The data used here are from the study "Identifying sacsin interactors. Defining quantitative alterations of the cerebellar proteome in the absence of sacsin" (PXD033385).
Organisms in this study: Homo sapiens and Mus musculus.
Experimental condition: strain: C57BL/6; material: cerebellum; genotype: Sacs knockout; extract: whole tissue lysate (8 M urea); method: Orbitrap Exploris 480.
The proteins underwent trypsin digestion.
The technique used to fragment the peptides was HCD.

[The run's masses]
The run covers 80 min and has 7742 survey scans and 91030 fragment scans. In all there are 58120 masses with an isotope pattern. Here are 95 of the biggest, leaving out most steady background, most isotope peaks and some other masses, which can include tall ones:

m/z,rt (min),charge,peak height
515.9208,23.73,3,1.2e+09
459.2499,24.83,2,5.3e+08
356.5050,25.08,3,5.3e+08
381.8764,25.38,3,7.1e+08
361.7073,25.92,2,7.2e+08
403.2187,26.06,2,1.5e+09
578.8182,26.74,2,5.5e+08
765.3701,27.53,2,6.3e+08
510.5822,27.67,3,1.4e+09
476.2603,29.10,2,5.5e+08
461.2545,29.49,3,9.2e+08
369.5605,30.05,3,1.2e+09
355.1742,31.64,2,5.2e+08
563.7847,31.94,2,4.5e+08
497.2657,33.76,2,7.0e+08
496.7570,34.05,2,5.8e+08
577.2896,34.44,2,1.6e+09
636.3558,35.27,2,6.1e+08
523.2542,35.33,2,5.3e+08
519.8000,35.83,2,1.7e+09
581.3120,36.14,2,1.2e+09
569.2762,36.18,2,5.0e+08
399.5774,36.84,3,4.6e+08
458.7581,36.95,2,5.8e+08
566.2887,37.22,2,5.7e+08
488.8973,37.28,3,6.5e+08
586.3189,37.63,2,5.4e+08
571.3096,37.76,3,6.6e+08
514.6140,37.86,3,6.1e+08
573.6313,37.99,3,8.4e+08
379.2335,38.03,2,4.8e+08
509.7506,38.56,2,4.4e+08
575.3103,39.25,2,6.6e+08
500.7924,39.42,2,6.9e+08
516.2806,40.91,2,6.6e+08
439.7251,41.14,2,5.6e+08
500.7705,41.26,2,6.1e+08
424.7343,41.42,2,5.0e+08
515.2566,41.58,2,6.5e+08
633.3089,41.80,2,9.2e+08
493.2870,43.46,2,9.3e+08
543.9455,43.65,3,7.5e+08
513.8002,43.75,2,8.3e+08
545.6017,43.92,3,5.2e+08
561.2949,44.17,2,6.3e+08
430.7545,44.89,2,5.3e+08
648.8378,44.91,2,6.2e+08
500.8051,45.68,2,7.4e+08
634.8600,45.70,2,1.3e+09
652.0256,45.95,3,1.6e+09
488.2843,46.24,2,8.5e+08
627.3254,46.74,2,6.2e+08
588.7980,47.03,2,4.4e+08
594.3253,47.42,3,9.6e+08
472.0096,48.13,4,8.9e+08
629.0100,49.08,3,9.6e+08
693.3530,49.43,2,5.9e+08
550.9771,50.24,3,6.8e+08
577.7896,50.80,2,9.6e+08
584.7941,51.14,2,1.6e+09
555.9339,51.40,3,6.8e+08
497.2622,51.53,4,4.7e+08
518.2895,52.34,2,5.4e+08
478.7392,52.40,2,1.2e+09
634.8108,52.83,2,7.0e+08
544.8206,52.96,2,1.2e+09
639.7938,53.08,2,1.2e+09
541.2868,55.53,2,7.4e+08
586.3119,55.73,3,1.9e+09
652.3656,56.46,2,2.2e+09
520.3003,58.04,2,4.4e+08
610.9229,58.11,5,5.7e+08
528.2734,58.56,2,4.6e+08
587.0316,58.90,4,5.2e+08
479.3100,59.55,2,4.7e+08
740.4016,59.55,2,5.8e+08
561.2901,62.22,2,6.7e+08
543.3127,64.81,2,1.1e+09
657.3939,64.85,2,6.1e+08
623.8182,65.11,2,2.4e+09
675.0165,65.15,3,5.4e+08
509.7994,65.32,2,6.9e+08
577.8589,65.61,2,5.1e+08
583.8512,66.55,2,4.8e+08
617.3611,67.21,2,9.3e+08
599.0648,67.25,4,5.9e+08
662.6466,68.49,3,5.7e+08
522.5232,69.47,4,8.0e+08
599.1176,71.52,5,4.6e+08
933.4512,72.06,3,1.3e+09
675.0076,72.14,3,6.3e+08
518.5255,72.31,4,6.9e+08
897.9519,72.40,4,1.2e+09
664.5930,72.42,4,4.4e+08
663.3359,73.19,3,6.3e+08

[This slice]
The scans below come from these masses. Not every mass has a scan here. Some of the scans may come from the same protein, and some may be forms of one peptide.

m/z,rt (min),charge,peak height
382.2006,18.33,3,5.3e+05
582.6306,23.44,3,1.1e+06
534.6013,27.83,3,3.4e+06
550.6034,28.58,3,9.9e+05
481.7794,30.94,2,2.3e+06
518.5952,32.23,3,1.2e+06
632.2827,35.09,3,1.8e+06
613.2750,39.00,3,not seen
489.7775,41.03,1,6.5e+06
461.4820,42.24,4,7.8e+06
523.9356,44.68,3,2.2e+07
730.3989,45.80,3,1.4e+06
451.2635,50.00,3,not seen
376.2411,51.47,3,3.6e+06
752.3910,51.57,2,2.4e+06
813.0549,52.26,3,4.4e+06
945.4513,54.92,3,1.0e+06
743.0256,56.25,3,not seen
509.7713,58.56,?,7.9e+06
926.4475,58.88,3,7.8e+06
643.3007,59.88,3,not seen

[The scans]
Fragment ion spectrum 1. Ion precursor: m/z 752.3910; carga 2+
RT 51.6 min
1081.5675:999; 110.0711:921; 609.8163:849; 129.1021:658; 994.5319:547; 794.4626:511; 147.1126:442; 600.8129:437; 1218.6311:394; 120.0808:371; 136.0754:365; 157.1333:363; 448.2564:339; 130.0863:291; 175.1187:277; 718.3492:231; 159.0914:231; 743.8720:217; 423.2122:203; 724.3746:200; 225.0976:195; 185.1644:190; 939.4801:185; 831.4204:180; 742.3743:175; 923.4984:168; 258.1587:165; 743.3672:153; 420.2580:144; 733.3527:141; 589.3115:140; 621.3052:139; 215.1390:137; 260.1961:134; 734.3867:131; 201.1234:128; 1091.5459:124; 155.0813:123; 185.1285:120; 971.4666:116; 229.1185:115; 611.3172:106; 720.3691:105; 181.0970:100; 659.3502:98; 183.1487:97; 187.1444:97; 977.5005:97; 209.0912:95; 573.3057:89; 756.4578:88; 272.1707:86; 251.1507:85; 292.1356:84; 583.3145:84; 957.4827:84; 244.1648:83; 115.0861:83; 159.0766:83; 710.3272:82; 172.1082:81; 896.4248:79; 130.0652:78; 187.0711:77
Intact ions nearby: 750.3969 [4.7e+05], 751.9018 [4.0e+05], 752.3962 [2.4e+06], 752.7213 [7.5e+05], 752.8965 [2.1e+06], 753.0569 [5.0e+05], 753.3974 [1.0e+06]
Labelled peaks:
ion	m/z
y1	175.1187
y6	794.4626
y7	923.4984
y8	994.5319
y9	1081.5675
y10	1218.6311
y10++	609.8163
y11++	659.3502
b3	423.2122
b6	710.3272
y8-NH3	977.5005
y10-H2O++	600.8129
a2	258.1587
precursor-NH3++	743.8720
SA internal	159.0766
HS internal	225.0976
imm. H	110.0711
imm. F	120.0808
imm. Y	136.0754
imm. W	159.0914
Proposed sequence: WVHSAEPVYFLR, almost certain

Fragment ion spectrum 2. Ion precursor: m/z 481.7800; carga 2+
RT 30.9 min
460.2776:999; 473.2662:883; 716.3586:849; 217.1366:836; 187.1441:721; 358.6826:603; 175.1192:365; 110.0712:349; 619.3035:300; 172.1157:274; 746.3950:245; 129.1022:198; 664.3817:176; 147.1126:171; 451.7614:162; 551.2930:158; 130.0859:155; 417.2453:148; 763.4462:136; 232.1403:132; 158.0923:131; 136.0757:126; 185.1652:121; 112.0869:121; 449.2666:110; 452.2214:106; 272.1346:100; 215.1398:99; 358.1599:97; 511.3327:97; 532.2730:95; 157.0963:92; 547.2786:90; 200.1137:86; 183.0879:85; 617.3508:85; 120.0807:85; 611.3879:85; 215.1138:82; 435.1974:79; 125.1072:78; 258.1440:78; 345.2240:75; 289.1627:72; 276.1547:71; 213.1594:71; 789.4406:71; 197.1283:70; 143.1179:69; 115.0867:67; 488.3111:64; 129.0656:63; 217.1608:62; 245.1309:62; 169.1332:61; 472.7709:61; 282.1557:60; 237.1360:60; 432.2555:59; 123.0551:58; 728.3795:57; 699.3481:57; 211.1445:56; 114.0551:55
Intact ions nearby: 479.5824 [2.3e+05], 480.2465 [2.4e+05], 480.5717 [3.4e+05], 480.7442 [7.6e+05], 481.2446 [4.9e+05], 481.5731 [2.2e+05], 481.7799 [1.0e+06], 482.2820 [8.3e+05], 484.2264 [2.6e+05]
Labelled peaks:
ion	m/z
y1	175.1192
y2	232.1403
y3	289.1627
y4	452.2214
y5	551.2930
y5++	276.1547
y6	664.3817
y7	763.4462
b1	200.1137
b4	511.3327
y1-NH3	158.0923
y2-NH3	215.1138
y3-NH3	272.1346
y4-NH3	435.1974
b2-NH3	282.1557
precursor-H2O++	472.7709
precursor-NH3++	473.2662
imm. R-NH3	112.0869
imm. Y	136.0757
Proposed sequence: [Carbamyl]-RVLVYGGR, highly likely

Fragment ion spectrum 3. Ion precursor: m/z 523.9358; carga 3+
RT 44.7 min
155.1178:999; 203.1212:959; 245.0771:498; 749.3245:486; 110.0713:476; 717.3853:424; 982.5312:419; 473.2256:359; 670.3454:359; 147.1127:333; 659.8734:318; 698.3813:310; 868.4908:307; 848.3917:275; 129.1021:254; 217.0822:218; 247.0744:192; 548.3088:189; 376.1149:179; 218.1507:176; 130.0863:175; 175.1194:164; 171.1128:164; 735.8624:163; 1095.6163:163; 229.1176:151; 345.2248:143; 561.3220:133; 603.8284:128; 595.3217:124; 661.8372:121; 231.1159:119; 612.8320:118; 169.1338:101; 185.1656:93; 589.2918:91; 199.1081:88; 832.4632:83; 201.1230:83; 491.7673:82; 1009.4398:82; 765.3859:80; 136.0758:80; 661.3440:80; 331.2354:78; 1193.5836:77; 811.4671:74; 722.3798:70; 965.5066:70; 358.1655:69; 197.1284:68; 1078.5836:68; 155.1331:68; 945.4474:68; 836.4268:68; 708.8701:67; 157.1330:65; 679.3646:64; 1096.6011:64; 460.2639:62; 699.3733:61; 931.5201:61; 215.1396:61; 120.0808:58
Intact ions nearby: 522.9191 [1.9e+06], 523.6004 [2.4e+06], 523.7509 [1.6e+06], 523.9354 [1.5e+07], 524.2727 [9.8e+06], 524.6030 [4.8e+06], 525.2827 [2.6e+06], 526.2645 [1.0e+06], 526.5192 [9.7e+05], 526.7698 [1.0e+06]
Labelled peaks:
ion	m/z
y1	147.1127
y2	218.1507
y3	331.2354
y5	561.3220
y6	698.3813
y7	811.4671
y8	868.4908
y9	982.5312
y9++	491.7673
y10	1095.6163
y10++	548.3088
y11++	612.8320
y12++	670.3454
y13++	735.8624
b2	231.1159
y1-H2O	129.1021
y1-NH3	130.0863
y2-NH3	201.1230
y9-NH3	965.5066
y10-NH3	1078.5836
y11-H2O++	603.8284
y12-H2O++	661.3440
y12-NH3++	661.8372
a2	203.1212
GL internal	171.1128
DE-CO internal	217.0822
DE internal	245.0771
MD internal	247.0744
MDE internal	376.1149
imm. H	110.0713
Proposed sequence: VMDELNGLHTELAK, almost certain

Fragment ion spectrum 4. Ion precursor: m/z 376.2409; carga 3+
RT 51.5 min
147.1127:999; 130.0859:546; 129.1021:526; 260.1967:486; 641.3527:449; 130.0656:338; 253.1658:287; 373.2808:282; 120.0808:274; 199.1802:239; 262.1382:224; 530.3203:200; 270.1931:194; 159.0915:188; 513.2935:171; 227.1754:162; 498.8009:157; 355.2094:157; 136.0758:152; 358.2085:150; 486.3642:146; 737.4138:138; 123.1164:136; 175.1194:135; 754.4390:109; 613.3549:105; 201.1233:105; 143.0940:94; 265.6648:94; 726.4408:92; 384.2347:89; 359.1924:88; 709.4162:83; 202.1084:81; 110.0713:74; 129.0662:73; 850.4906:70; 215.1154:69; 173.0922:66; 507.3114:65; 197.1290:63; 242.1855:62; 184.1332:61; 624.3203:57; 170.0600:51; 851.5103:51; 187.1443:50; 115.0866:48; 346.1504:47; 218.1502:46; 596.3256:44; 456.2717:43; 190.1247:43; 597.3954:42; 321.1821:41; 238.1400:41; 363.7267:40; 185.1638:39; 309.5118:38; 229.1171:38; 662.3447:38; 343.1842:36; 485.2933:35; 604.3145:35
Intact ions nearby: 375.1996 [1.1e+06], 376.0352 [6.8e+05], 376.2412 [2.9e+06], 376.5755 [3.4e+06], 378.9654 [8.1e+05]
Labelled peaks:
ion	m/z
y1	147.1127
y2	260.1967
y3	373.2808
y3++	187.1443
y4	486.3642
y8++	507.3114
b2	270.1931
b3	456.2717
b4	513.2935
b5	641.3527
b5++	321.1821
b6	754.4390
y1-H2O	129.1021
y1-NH3	130.0859
y2-H2O	242.1855
y5-NH3	597.3954
y8-NH3++	498.8009
b2-NH3	253.1658
b5-NH3	624.3203
b6-NH3	737.4138
b7-NH3	850.4906
a5	613.3549
a6	726.4408
II-CO internal	199.1802
II internal	227.1754
imm. W	159.0915
Proposed sequence: LRWGQIILK, almost certain

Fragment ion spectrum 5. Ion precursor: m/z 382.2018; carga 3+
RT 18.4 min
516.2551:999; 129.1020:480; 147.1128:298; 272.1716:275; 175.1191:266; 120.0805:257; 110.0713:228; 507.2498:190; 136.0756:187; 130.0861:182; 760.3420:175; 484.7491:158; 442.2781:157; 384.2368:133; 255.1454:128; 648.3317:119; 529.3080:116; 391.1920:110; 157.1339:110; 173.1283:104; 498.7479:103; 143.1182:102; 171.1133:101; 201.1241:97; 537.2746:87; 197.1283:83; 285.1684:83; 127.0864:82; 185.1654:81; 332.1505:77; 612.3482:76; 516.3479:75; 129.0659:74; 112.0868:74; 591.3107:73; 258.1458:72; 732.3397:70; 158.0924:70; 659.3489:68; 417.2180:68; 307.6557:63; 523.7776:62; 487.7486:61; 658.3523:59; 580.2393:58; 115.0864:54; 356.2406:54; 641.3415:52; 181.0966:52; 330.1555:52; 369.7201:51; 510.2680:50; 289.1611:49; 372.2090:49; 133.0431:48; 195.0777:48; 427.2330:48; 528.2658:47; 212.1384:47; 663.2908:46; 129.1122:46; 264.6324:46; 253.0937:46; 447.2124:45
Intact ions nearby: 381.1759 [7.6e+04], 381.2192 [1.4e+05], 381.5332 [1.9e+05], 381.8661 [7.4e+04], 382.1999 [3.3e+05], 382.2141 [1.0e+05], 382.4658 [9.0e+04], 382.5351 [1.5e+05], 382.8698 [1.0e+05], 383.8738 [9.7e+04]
Labelled peaks:
ion	m/z
y1	175.1191
y2	272.1716
y4	442.2781
y5	529.3080
y6	658.3523
y8++	487.7486
y9++	516.2551
b2	171.1133
b7	760.3420
y1-NH3	158.0924
y2-NH3	255.1454
y9-H2O++	507.2498
a2	143.1182
SGL internal	258.1458
imm. R-NH3	112.0868
imm. R	129.1122
imm. C(cam)	133.0431
Proposed sequence: LGRC[Carbamidomethyl]ESGLPR, almost certain

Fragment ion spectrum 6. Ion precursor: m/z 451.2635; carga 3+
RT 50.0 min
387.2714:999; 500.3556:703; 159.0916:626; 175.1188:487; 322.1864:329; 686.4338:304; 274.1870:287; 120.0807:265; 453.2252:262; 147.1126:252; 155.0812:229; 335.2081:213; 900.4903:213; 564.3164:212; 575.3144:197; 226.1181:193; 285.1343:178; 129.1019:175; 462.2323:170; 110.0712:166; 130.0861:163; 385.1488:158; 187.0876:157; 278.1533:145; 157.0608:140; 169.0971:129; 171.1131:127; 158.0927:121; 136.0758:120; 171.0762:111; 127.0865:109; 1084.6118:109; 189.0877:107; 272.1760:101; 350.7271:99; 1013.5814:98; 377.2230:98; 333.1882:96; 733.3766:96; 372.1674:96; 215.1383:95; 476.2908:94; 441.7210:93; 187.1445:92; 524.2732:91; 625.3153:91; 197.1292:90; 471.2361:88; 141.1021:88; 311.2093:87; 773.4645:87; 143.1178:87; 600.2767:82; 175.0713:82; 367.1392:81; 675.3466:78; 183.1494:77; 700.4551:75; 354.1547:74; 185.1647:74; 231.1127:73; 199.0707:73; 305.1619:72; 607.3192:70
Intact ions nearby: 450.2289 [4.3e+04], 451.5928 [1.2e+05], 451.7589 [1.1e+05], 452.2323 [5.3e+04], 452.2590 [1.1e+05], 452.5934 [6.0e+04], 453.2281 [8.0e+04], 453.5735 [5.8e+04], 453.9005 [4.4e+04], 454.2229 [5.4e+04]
Labelled peaks:
ion	m/z
y1	147.1126
y2	278.1533
y3	377.2230
y4	476.2908
y9	900.4903
y10	1013.5814
y11	1084.6118
b2	171.1131
y1-H2O	129.1019
y1-NH3	130.0861
a2	143.1178
Proposed sequence: LGPALAT[Dehydrated]GNVVVMK, less likely

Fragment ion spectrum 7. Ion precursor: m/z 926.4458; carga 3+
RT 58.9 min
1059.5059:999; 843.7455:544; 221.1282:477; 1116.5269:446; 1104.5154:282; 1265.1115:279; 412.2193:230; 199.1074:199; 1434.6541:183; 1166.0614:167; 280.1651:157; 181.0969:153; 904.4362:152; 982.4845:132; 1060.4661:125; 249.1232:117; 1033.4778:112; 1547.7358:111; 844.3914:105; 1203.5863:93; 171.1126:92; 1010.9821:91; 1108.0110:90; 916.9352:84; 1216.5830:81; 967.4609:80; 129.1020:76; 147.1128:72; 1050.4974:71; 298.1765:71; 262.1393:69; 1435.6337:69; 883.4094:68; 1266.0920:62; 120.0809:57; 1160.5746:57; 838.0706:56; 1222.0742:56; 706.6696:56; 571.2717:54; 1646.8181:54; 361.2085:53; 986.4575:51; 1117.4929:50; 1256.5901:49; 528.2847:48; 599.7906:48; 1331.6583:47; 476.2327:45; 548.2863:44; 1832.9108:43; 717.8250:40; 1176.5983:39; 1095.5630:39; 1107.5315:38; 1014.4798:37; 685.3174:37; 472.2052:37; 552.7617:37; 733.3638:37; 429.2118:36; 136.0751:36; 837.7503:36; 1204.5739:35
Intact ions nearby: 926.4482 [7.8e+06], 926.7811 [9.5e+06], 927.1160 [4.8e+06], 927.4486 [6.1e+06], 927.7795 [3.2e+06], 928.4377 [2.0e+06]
Labelled peaks:
ion	m/z
y1	147.1128
y2	262.1393
y3	361.2085
y4	476.2327
y8	904.4362
y9	1033.4778
y10	1104.5154
y10++	552.7617
y11	1203.5863
y13	1434.6541
y13++	717.8250
y14	1547.7358
y15	1646.8181
y17++	916.9352
y18++	967.4609
y19++	1010.9821
y20++	1059.5059
y21++	1116.5269
y22++	1166.0614
y23++	1216.5830
y24++	1265.1115
y24+++	843.7455
b2	249.1232
y1-H2O	129.1020
y20-H2O++	1050.4974
y21-NH3++	1108.0110
y24-NH3++	1256.5901
b4-H2O	429.2118
b5-H2O	528.2847
a2	221.1282
VA internal	171.1126
PT-H2O internal	181.0969
PT internal	199.1074
PTV-H2O internal	280.1651
PTV internal	298.1765
PTVN internal	412.2193
PSTGE internal	472.2052
PSTGEV internal	571.2717
imm. F	120.0809
Proposed sequence: TFPTVNPSTGEVICQVAEGNKEDVDK, almost certain

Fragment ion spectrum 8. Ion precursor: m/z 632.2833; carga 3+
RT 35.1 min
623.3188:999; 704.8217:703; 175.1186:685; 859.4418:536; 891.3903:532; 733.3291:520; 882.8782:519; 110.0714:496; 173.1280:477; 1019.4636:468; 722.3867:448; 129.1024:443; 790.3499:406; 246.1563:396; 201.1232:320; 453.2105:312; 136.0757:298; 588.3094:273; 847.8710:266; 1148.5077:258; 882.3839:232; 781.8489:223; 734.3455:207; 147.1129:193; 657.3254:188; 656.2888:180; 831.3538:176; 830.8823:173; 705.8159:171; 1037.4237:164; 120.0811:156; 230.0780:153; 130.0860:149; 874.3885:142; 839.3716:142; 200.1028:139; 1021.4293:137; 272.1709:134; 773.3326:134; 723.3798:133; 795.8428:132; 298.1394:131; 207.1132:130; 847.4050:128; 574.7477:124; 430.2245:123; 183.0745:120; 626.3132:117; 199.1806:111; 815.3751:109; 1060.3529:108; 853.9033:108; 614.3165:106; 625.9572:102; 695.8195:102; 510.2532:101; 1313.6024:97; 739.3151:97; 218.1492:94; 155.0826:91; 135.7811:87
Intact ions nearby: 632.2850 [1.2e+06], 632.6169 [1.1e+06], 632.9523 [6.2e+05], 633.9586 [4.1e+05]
Labelled peaks:
ion	m/z
y1	175.1186
y3	453.2105
y5	623.3188
y6	722.3867
y7	859.4418
y7++	430.2245
y8	1019.4636
y9	1148.5077
y10++	656.2888
y11++	704.8217
y12++	733.3291
y13++	790.3499
y14++	847.8710
y15++	891.3903
b2	201.1232
y11-H2O++	695.8195
y13-NH3++	781.8489
y15-H2O++	882.3839
y15-NH3++	882.8782
b3-H2O	298.1394
a2	173.1280
GP internal	155.0826
DN internal	230.0780
imm. H	110.0714
imm. Y	136.0757
Proposed sequence: ISDNGPYEC[Carbamidomethyl]HVGIYDR, almost certain

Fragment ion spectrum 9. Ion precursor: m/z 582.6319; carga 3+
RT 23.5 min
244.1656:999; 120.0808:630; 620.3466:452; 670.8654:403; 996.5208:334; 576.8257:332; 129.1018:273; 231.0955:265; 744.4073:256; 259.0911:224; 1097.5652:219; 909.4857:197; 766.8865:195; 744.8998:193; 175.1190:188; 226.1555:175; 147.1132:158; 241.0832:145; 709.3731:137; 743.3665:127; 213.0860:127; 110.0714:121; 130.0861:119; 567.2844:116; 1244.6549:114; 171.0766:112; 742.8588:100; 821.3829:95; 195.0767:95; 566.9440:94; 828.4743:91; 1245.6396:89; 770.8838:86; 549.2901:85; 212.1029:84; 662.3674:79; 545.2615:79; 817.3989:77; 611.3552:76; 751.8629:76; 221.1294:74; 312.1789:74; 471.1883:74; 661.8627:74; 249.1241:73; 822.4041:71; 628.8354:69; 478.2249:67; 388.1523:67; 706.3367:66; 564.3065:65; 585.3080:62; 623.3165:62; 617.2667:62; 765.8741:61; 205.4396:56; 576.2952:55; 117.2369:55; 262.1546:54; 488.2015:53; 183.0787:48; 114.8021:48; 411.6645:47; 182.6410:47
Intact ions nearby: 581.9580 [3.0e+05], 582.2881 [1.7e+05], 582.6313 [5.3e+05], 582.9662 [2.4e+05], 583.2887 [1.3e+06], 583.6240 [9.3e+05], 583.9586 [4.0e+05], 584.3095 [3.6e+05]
Labelled peaks:
ion	m/z
y1	147.1132
y2	244.1656
y7	828.4743
y11++	576.8257
y12++	620.3466
y13++	670.8654
y14++	744.4073
b2	259.0911
b14++	751.8629
y1-H2O	129.1018
y1-NH3	130.0861
y2-H2O	226.1555
y13-H2O++	661.8627
y13-NH3++	662.3674
b2-H2O	241.0832
b3-H2O	388.1523
b14-H2O++	742.8588
b14-NH3++	743.3665
a2	231.0955
GGP internal	212.1029
DP internal	213.0860
FT-CO internal	221.1294
FT internal	249.1241
imm. F	120.0808
Proposed sequence: EEFTSGGPLGQKRDPK, highly likely

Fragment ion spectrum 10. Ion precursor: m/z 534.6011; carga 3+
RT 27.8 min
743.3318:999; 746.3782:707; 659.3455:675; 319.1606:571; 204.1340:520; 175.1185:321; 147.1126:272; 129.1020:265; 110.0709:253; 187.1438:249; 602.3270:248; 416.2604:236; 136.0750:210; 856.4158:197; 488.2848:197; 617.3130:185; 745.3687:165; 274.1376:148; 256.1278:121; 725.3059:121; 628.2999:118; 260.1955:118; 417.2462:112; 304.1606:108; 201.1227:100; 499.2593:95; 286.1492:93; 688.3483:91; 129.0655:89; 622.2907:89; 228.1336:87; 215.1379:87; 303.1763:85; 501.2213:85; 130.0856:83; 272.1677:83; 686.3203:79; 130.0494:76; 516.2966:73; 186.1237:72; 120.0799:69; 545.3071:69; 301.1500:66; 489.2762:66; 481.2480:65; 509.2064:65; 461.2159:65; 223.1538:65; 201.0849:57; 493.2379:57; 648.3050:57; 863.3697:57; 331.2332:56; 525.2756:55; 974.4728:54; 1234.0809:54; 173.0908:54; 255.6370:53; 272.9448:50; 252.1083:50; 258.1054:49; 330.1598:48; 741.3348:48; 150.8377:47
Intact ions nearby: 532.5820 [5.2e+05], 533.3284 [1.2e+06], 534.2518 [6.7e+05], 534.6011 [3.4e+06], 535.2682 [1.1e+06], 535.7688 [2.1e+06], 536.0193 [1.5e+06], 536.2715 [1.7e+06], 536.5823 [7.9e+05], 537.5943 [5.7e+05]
Labelled peaks:
ion	m/z
y1	175.1185
y2	303.1763
y3	416.2604
y4	545.3071
y5	602.3270
y6	659.3455
y7	746.3782
y9	974.4728
b2	286.1492
b4	499.2593
b5	628.2999
b6	743.3318
b7	856.4158
b4-H2O	481.2480
LS internal	201.1227
Proposed sequence: ERNVEDLSGGELQR, almost certain

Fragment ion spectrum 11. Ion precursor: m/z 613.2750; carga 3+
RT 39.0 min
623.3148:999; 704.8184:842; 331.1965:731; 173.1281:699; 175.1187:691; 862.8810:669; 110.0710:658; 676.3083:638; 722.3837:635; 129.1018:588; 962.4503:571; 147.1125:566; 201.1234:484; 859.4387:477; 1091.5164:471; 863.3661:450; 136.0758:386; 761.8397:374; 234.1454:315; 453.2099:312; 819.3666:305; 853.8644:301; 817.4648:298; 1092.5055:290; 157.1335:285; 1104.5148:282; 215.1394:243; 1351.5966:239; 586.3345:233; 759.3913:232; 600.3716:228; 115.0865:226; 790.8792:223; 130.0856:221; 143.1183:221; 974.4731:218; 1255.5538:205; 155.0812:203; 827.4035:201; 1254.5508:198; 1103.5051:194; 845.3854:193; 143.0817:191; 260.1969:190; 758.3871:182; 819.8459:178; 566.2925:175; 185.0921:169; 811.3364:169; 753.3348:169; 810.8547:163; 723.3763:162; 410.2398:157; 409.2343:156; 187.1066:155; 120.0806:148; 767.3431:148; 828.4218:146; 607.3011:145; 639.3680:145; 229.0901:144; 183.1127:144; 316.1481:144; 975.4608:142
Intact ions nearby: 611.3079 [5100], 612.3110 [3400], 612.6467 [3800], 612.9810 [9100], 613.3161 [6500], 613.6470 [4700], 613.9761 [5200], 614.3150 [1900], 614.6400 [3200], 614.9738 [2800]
Compared with scan 8, this peptide measures about 57.02 Da lighter. Shared peaks include scan 8's b2, y1, y3, y5, y6 and y7. Moved by the same mass, divided by the ion's charge: scan 8's y8 to 962.4503, y11++ to 676.3083, y12++ to 704.8184, y13++ to 761.8397.
Labelled peaks:
ion	m/z
y1	175.1187
y3	453.2099
y4	566.2925
y5	623.3148
y6	722.3837
y7	859.4387
y8	962.4503
y10	1254.5508
y11	1351.5966
y11++	676.3083
y12++	704.8184
y13++	761.8397
b2	201.1234
b3	316.1481
y13-NH3++	753.3348
y15-H2O++	853.8644
b2-H2O	183.1127
a2	173.1281
GP internal	155.0812
imm. H	110.0710
imm. Y	136.0758
y10 iso1	1255.5538
Proposed sequence: ISDNGPYECHVGIYDR, almost certain

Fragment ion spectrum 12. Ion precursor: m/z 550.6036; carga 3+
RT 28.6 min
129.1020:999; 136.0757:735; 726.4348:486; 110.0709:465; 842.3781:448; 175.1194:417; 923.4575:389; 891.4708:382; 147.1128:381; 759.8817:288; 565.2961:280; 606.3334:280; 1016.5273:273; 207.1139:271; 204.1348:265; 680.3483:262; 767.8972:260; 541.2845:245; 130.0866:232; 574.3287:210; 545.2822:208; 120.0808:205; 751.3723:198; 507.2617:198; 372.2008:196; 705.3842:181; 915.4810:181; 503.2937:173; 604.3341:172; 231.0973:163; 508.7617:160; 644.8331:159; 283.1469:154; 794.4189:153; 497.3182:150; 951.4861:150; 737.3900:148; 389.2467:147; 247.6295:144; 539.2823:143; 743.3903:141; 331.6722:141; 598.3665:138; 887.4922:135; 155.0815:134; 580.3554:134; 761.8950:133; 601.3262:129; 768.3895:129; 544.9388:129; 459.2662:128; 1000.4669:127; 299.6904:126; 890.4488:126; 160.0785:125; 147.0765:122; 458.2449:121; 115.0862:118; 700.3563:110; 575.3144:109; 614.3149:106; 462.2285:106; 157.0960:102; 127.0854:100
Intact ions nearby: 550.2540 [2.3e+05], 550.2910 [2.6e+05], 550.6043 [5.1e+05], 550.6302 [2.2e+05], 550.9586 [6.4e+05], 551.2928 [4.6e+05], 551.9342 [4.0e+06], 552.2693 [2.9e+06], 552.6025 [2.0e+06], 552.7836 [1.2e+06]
Labelled peaks:
ion	m/z
y1	175.1194
y3	389.2467
y5	604.3341
y6	705.3842
y8	951.4861
y10++	601.3262
y11++	644.8331
y13++	759.8817
y8-CH4SO	887.4922
y12-H2O++	700.3563
y13-NH3++	751.3723
precursor-NH3+++	544.9388
imm. H	110.0709
Proposed sequence: MTESHLM[Oxidation]VTSQTLR, almost certain

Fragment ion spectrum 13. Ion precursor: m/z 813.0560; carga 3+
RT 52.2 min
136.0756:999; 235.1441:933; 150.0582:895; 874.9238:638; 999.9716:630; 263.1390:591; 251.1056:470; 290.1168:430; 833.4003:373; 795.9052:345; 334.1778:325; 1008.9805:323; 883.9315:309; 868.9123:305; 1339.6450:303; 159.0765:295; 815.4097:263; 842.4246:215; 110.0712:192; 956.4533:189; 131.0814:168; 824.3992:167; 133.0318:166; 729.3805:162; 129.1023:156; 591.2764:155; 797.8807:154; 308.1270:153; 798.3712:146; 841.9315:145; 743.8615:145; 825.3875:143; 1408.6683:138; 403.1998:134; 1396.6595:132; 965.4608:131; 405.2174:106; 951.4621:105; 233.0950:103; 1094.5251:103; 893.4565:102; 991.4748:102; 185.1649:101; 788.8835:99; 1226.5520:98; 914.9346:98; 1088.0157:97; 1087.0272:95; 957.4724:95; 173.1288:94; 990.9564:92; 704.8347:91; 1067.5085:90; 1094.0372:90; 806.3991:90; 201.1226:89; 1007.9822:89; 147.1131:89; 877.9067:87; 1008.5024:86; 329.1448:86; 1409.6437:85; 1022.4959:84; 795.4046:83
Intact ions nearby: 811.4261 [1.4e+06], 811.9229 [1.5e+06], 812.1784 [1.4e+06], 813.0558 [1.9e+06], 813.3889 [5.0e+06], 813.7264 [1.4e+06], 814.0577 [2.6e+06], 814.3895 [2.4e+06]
Labelled peaks:
ion	m/z
y1	150.0582
y2	251.1056
y3	308.1270
y21++	1088.0157
b2	263.1390
b3	334.1778
b4	405.2174
b6	591.2764
b11	1226.5520
b12	1339.6450
b13	1396.6595
b15++	797.8807
b16++	833.4003
b17++	883.9315
b18++	965.4608
b19++	1008.9805
b21++	1094.0372
y2-H2O	233.0950
y3-H2O	290.1168
y4-H2O	403.1998
y8-H2O	825.3875
y17-H2O++	914.9346
y19-H2O++	1007.9822
b15-H2O++	788.8835
b16-H2O++	824.3992
b17-H2O++	874.9238
b18-H2O++	956.4533
b19-H2O++	999.9716
a2	235.1441
GT-CO internal	131.0814
GT internal	159.0765
SI-CO internal	173.1288
SI internal	201.1226
AAAD internal	329.1448
imm. H	110.0712
imm. Y	136.0756
Proposed sequence: VYAAADPYHHTIGPTATYSIGTM, almost certain

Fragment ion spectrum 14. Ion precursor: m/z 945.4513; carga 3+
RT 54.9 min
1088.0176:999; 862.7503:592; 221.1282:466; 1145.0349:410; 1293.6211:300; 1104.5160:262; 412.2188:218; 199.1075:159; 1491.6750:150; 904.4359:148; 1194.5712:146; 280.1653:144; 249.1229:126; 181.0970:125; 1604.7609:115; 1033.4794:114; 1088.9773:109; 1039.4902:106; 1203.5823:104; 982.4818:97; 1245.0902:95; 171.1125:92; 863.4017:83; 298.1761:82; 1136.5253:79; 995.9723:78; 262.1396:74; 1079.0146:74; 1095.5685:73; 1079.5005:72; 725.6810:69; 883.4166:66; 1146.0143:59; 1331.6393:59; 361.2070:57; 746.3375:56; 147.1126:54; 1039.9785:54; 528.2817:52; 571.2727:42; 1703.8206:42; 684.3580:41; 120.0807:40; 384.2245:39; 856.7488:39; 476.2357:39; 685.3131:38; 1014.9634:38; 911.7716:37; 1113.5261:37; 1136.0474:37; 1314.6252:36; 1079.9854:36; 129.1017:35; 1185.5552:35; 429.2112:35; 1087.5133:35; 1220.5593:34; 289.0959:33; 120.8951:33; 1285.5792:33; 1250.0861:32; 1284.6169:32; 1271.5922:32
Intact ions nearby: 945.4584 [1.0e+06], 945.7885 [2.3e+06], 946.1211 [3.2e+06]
Compared with scan 7, this peptide measures about 57.02 Da heavier. Recurring here: scan 7's y1, y2, y3, y4, y8, y9, y10 and y11. Shifted by that mass, divided by the ion's charge: scan 7's y13 to 1491.6750, y13++ to 746.3375, y14 to 1604.7609, y15 to 1703.8206, y18++ to 995.9723.
Labelled peaks:
ion	m/z
y1	147.1126
y2	262.1396
y3	361.2070
y4	476.2357
y8	904.4359
y9	1033.4794
y10	1104.5160
y11	1203.5823
y12	1331.6393
y13	1491.6750
y13++	746.3375
y14	1604.7609
y15	1703.8206
y18++	995.9723
y19++	1039.4902
y20++	1088.0176
y21++	1145.0349
y22++	1194.5712
y23++	1245.0902
y24++	1293.6211
y24+++	862.7503
y25+++	911.7716
b2	249.1229
y1-H2O	129.1017
y12-NH3	1314.6252
y20-H2O++	1079.0146
y20-NH3++	1079.5005
y21-NH3++	1136.5253
y24-H2O++	1284.6169
b4-H2O	429.2112
b5-H2O	528.2817
b11-H2O	1113.5261
a2	221.1282
VA internal	171.1125
PT-H2O internal	181.0970
PT internal	199.1075
PTV-H2O internal	280.1653
C[Carbamidomethyl]Q internal	289.0959
PTV internal	298.1761
PTVN internal	412.2188
PSTGEV internal	571.2727
imm. F	120.0807
Proposed sequence: TFPTVNPSTGEVIC[Carbamidomethyl]QVAEGNKEDVDK, almost certain

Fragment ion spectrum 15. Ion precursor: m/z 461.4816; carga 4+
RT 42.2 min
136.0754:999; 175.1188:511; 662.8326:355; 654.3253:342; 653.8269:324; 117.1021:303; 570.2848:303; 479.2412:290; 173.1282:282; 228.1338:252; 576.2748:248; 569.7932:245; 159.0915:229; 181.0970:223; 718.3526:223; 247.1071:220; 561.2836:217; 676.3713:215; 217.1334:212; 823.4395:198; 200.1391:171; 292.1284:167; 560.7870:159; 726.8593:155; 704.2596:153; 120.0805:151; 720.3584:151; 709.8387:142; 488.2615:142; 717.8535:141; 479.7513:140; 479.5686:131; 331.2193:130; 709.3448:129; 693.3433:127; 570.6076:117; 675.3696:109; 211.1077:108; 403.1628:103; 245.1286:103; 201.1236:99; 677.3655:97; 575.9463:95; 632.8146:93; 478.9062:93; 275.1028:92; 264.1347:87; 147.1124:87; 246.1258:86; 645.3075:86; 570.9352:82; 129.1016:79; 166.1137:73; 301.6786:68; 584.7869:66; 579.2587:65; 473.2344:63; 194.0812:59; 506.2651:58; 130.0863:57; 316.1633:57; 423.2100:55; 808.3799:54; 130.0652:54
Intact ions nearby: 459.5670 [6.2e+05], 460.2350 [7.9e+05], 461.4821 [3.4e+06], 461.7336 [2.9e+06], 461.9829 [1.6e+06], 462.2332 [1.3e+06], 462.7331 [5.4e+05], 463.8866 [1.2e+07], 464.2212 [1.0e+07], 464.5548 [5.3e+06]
Labelled peaks:
ion	m/z
y1	175.1188
y2	331.2193
y2++	166.1137
y4++	301.6786
y7++	488.2615
y8++	569.7932
y9++	662.8326
y10++	726.8593
b2	228.1338
y6-NH3++	423.2100
y7-NH3++	479.7513
y8-H2O++	560.7870
y8-NH3++	561.2836
y9-H2O++	653.8269
y9-NH3++	654.3253
y10-H2O++	717.8535
y10-NH3++	718.3526
b2-NH3	211.1077
a2	200.1391
QY-CO internal	264.1347
QY internal	292.1284
imm. Y	136.0754
imm. W	159.0915
Proposed sequence: VQYQWYLMERDRR, almost certain

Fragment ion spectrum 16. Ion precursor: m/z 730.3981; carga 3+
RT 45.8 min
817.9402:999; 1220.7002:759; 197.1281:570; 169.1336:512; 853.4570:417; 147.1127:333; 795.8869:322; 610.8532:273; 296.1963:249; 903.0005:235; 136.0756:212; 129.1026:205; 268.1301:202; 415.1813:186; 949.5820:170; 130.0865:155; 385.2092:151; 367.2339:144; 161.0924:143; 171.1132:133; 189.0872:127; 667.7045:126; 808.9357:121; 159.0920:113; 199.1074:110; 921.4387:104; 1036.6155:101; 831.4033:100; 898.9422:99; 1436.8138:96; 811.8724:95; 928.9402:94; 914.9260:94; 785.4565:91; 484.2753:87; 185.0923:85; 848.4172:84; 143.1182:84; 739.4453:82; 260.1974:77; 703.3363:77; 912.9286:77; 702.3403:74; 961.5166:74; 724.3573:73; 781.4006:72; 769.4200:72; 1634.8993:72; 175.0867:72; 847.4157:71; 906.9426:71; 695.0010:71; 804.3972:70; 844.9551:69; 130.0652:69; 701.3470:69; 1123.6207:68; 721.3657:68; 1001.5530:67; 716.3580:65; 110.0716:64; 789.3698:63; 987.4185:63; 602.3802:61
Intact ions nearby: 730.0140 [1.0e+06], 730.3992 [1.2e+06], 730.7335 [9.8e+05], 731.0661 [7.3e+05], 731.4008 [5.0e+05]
Labelled peaks:
ion	m/z
y1	147.1127
y2	260.1974
y5	602.3802
y6	739.4453
y8	949.5820
y9	1036.6155
y11	1220.7002
y11++	610.8532
y14++	769.4200
y15++	817.9402
y16++	853.4570
y17++	903.0005
y19+++	667.7045
b2	189.0872
b4	385.2092
b5	484.2753
y1-H2O	129.1026
y1-NH3	130.0865
y15-H2O++	808.9357
y16-NH3++	844.9551
b3-H2O	268.1301
a2	161.0924
VA-CO internal	143.1182
PV-CO internal	169.1336
VA internal	171.1132
SP internal	185.0923
PV internal	197.1281
PT internal	199.1074
PVV internal	296.1963
PVVA internal	367.2339
PTSE internal	415.1813
imm. H	110.0716
Proposed sequence: TSPVVAPTSEPSSPLHTQLLK, almost certain

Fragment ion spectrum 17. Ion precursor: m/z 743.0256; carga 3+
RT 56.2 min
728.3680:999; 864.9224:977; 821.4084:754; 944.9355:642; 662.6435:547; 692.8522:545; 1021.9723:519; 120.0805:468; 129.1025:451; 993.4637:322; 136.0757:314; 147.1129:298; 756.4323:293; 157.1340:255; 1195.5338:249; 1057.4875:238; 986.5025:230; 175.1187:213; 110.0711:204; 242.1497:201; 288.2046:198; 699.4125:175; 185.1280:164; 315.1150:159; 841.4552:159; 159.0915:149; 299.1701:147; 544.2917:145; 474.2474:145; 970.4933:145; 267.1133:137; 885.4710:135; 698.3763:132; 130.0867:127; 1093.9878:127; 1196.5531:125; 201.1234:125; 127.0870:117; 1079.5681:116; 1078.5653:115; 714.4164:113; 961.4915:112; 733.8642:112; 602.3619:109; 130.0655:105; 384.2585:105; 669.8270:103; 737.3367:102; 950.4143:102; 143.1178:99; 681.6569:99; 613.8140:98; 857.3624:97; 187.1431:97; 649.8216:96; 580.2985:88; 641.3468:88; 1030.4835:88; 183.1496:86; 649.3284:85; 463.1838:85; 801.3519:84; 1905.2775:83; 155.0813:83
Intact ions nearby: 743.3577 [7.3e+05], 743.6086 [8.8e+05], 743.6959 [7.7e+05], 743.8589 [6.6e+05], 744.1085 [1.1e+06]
Labelled peaks:
ion	m/z
y1	175.1187
y11++	613.8140
y12++	649.3284
y13++	692.8522
y14++	728.3680
y15++	821.4084
y16++	864.9224
y17++	944.9355
y18++	993.4637
y18+++	662.6435
y19++	1021.9723
y19+++	681.6569
y20++	1057.4875
b2	185.1280
b3	242.1497
a2	157.1340
GP-CO internal	127.0870
GP internal	155.0813
imm. W	159.0915
Proposed sequence: IAGPC[Carbamidomethyl]SWASAC[Carbamidomethyl]WIRPGGGAPR, almost certain

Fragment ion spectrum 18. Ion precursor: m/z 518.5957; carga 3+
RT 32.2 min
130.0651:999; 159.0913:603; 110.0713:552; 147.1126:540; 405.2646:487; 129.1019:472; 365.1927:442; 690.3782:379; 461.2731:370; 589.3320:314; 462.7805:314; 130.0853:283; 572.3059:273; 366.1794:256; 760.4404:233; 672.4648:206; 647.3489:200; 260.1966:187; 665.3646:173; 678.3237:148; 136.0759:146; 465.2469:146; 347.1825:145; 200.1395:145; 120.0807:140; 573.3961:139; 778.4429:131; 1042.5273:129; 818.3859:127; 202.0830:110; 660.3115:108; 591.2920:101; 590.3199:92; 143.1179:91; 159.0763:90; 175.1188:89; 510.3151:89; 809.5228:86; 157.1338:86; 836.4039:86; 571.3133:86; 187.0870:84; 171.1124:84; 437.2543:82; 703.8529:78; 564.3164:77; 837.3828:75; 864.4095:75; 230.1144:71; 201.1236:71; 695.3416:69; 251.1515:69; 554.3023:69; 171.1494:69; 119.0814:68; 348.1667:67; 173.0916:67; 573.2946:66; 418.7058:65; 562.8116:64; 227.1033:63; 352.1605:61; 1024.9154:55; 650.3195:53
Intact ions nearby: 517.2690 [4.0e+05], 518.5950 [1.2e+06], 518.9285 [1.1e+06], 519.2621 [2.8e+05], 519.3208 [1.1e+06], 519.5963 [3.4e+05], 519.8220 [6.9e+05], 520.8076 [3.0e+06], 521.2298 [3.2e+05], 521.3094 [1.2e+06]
Labelled peaks:
ion	m/z
y1	147.1126
y2	260.1966
y4	461.2731
y5	589.3320
y6	690.3782
b3	365.1927
b5	591.2920
b6	678.3237
b7	864.4095
y1-H2O	129.1019
y1-NH3	130.0853
y5-H2O	571.3133
y5-NH3	572.3059
b3-H2O	347.1825
b3-NH3	348.1667
b6-H2O	660.3115
b12-H2O++	695.3416
a2	200.1395
a7	836.4039
SN internal	202.0830
PE internal	227.1033
TQ internal	230.1144
LH internal	251.1515
imm. H	110.0713
imm. W	159.0913
Proposed sequence: NLHPESWTQSNIK, almost certain
Probably co-isolated: LDHVVTIIK, charge 2, m/z 519.32; its peaks: b3 366.1794, b4 465.2469, b5 564.3164, y5 573.3961, b6 665.3646, y6 672.4648, b7 778.4429, y7 809.5228

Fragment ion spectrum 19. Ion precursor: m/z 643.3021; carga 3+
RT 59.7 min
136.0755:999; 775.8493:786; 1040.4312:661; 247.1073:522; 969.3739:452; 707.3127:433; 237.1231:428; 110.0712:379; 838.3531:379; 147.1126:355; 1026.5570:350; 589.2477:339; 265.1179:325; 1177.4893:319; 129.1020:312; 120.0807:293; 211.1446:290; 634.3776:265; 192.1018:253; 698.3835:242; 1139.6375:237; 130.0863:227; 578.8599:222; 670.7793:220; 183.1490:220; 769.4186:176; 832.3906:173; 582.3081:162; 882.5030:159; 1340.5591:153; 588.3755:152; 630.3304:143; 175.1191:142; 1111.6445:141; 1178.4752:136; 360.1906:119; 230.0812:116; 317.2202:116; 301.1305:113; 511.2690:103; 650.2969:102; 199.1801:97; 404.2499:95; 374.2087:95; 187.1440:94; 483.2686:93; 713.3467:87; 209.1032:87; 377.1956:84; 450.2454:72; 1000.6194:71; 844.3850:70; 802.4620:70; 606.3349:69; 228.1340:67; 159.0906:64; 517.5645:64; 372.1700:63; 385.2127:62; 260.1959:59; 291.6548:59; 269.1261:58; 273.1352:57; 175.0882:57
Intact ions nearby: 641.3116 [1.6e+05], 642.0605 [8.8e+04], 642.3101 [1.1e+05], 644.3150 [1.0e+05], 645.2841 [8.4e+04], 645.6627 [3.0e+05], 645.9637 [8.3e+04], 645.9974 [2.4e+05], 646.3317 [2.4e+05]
Labelled peaks:
ion	m/z
y1	175.1191
y3	377.1956
y6	650.2969
y7	707.3127
y8	838.3531
y10	1040.4312
y11	1177.4893
y11++	589.2477
y12	1340.5591
y12++	670.7793
y14++	775.8493
y14+++	517.5645
y15++	832.3906
b2	265.1179
b2-H2O	247.1073
b3-H2O	360.1906
a2	237.1231
LP-CO internal	183.1490
HA internal	209.1032
LP internal	211.1446
YH-CO internal	273.1352
YH internal	301.1305
PLY internal	374.2087
PLYH internal	511.2690
PLYHAM internal	713.3467
imm. H	110.0712
imm. Y	136.0755
Proposed sequence: YTLPLYHAMMGGSEMAR, almost certain

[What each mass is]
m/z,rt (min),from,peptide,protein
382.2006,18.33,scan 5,LGRC[Carbamidomethyl]ESGLPR,Nptxr
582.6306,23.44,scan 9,EEFTSGGPLGQKRDPK,Pafah1b1
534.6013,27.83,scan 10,ERNVEDLSGGELQR,Abce1
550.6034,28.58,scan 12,MTESHLM[Oxidation]VTSQTLR,Appl2
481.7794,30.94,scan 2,[Carbamyl]-RVLVYGGR,Qdpr
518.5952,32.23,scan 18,NLHPESWTQSNIK,Lars2
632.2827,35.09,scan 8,ISDNGPYEC[Carbamidomethyl]HVGIYDR,Igsf21
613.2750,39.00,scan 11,ISDNGPYECHVGIYDR,Igsf21
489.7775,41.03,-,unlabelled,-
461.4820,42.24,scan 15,VQYQWYLMERDRR,Ndufa1
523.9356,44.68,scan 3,VMDELNGLHTELAK,Appl2
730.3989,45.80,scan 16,TSPVVAPTSEPSSPLHTQLLK,Srgap2
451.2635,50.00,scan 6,LGPALAT[Dehydrated]GNVVVMK (only a guess),"Aldh2, if the peptide is right"
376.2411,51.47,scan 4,LRWGQIILK,Rnpep
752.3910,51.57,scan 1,WVHSAEPVYFLR,Igsf21
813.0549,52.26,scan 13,VYAAADPYHHTIGPTATYSIGTM,Rbfox3
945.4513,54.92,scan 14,TFPTVNPSTGEVIC[Carbamidomethyl]QVAEGNKEDVDK,Aldh2
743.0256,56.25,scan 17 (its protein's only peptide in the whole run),IAGPC[Carbamidomethyl]SWASAC[Carbamidomethyl]WIRPGGGAPR,Dnm1 (rests on one peptide)
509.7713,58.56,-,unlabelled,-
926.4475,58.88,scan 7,TFPTVNPSTGEVICQVAEGNKEDVDK,Aldh2
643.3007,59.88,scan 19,YTLPLYHAMMGGSEMAR,Rnpep

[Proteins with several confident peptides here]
- Scans 1, 8 and 11: 2 peptides of Immunoglobulin superfamily member 21 (Igsf21, Q7TNR6). These scans cover residues 108-123 and 277-288 of its 468 residues.
- Scans 3 and 12: 2 peptides of DCC-interacting protein 13-beta (Appl2, Q8K3G9). These scans cover residues 92-105 and 530-543 of its 662 residues.
- Scans 4 and 19: 2 peptides of Aminopeptidase B (Rnpep, Q8VCT3). These scans cover residues 573-581 and 603-619 of its 650 residues.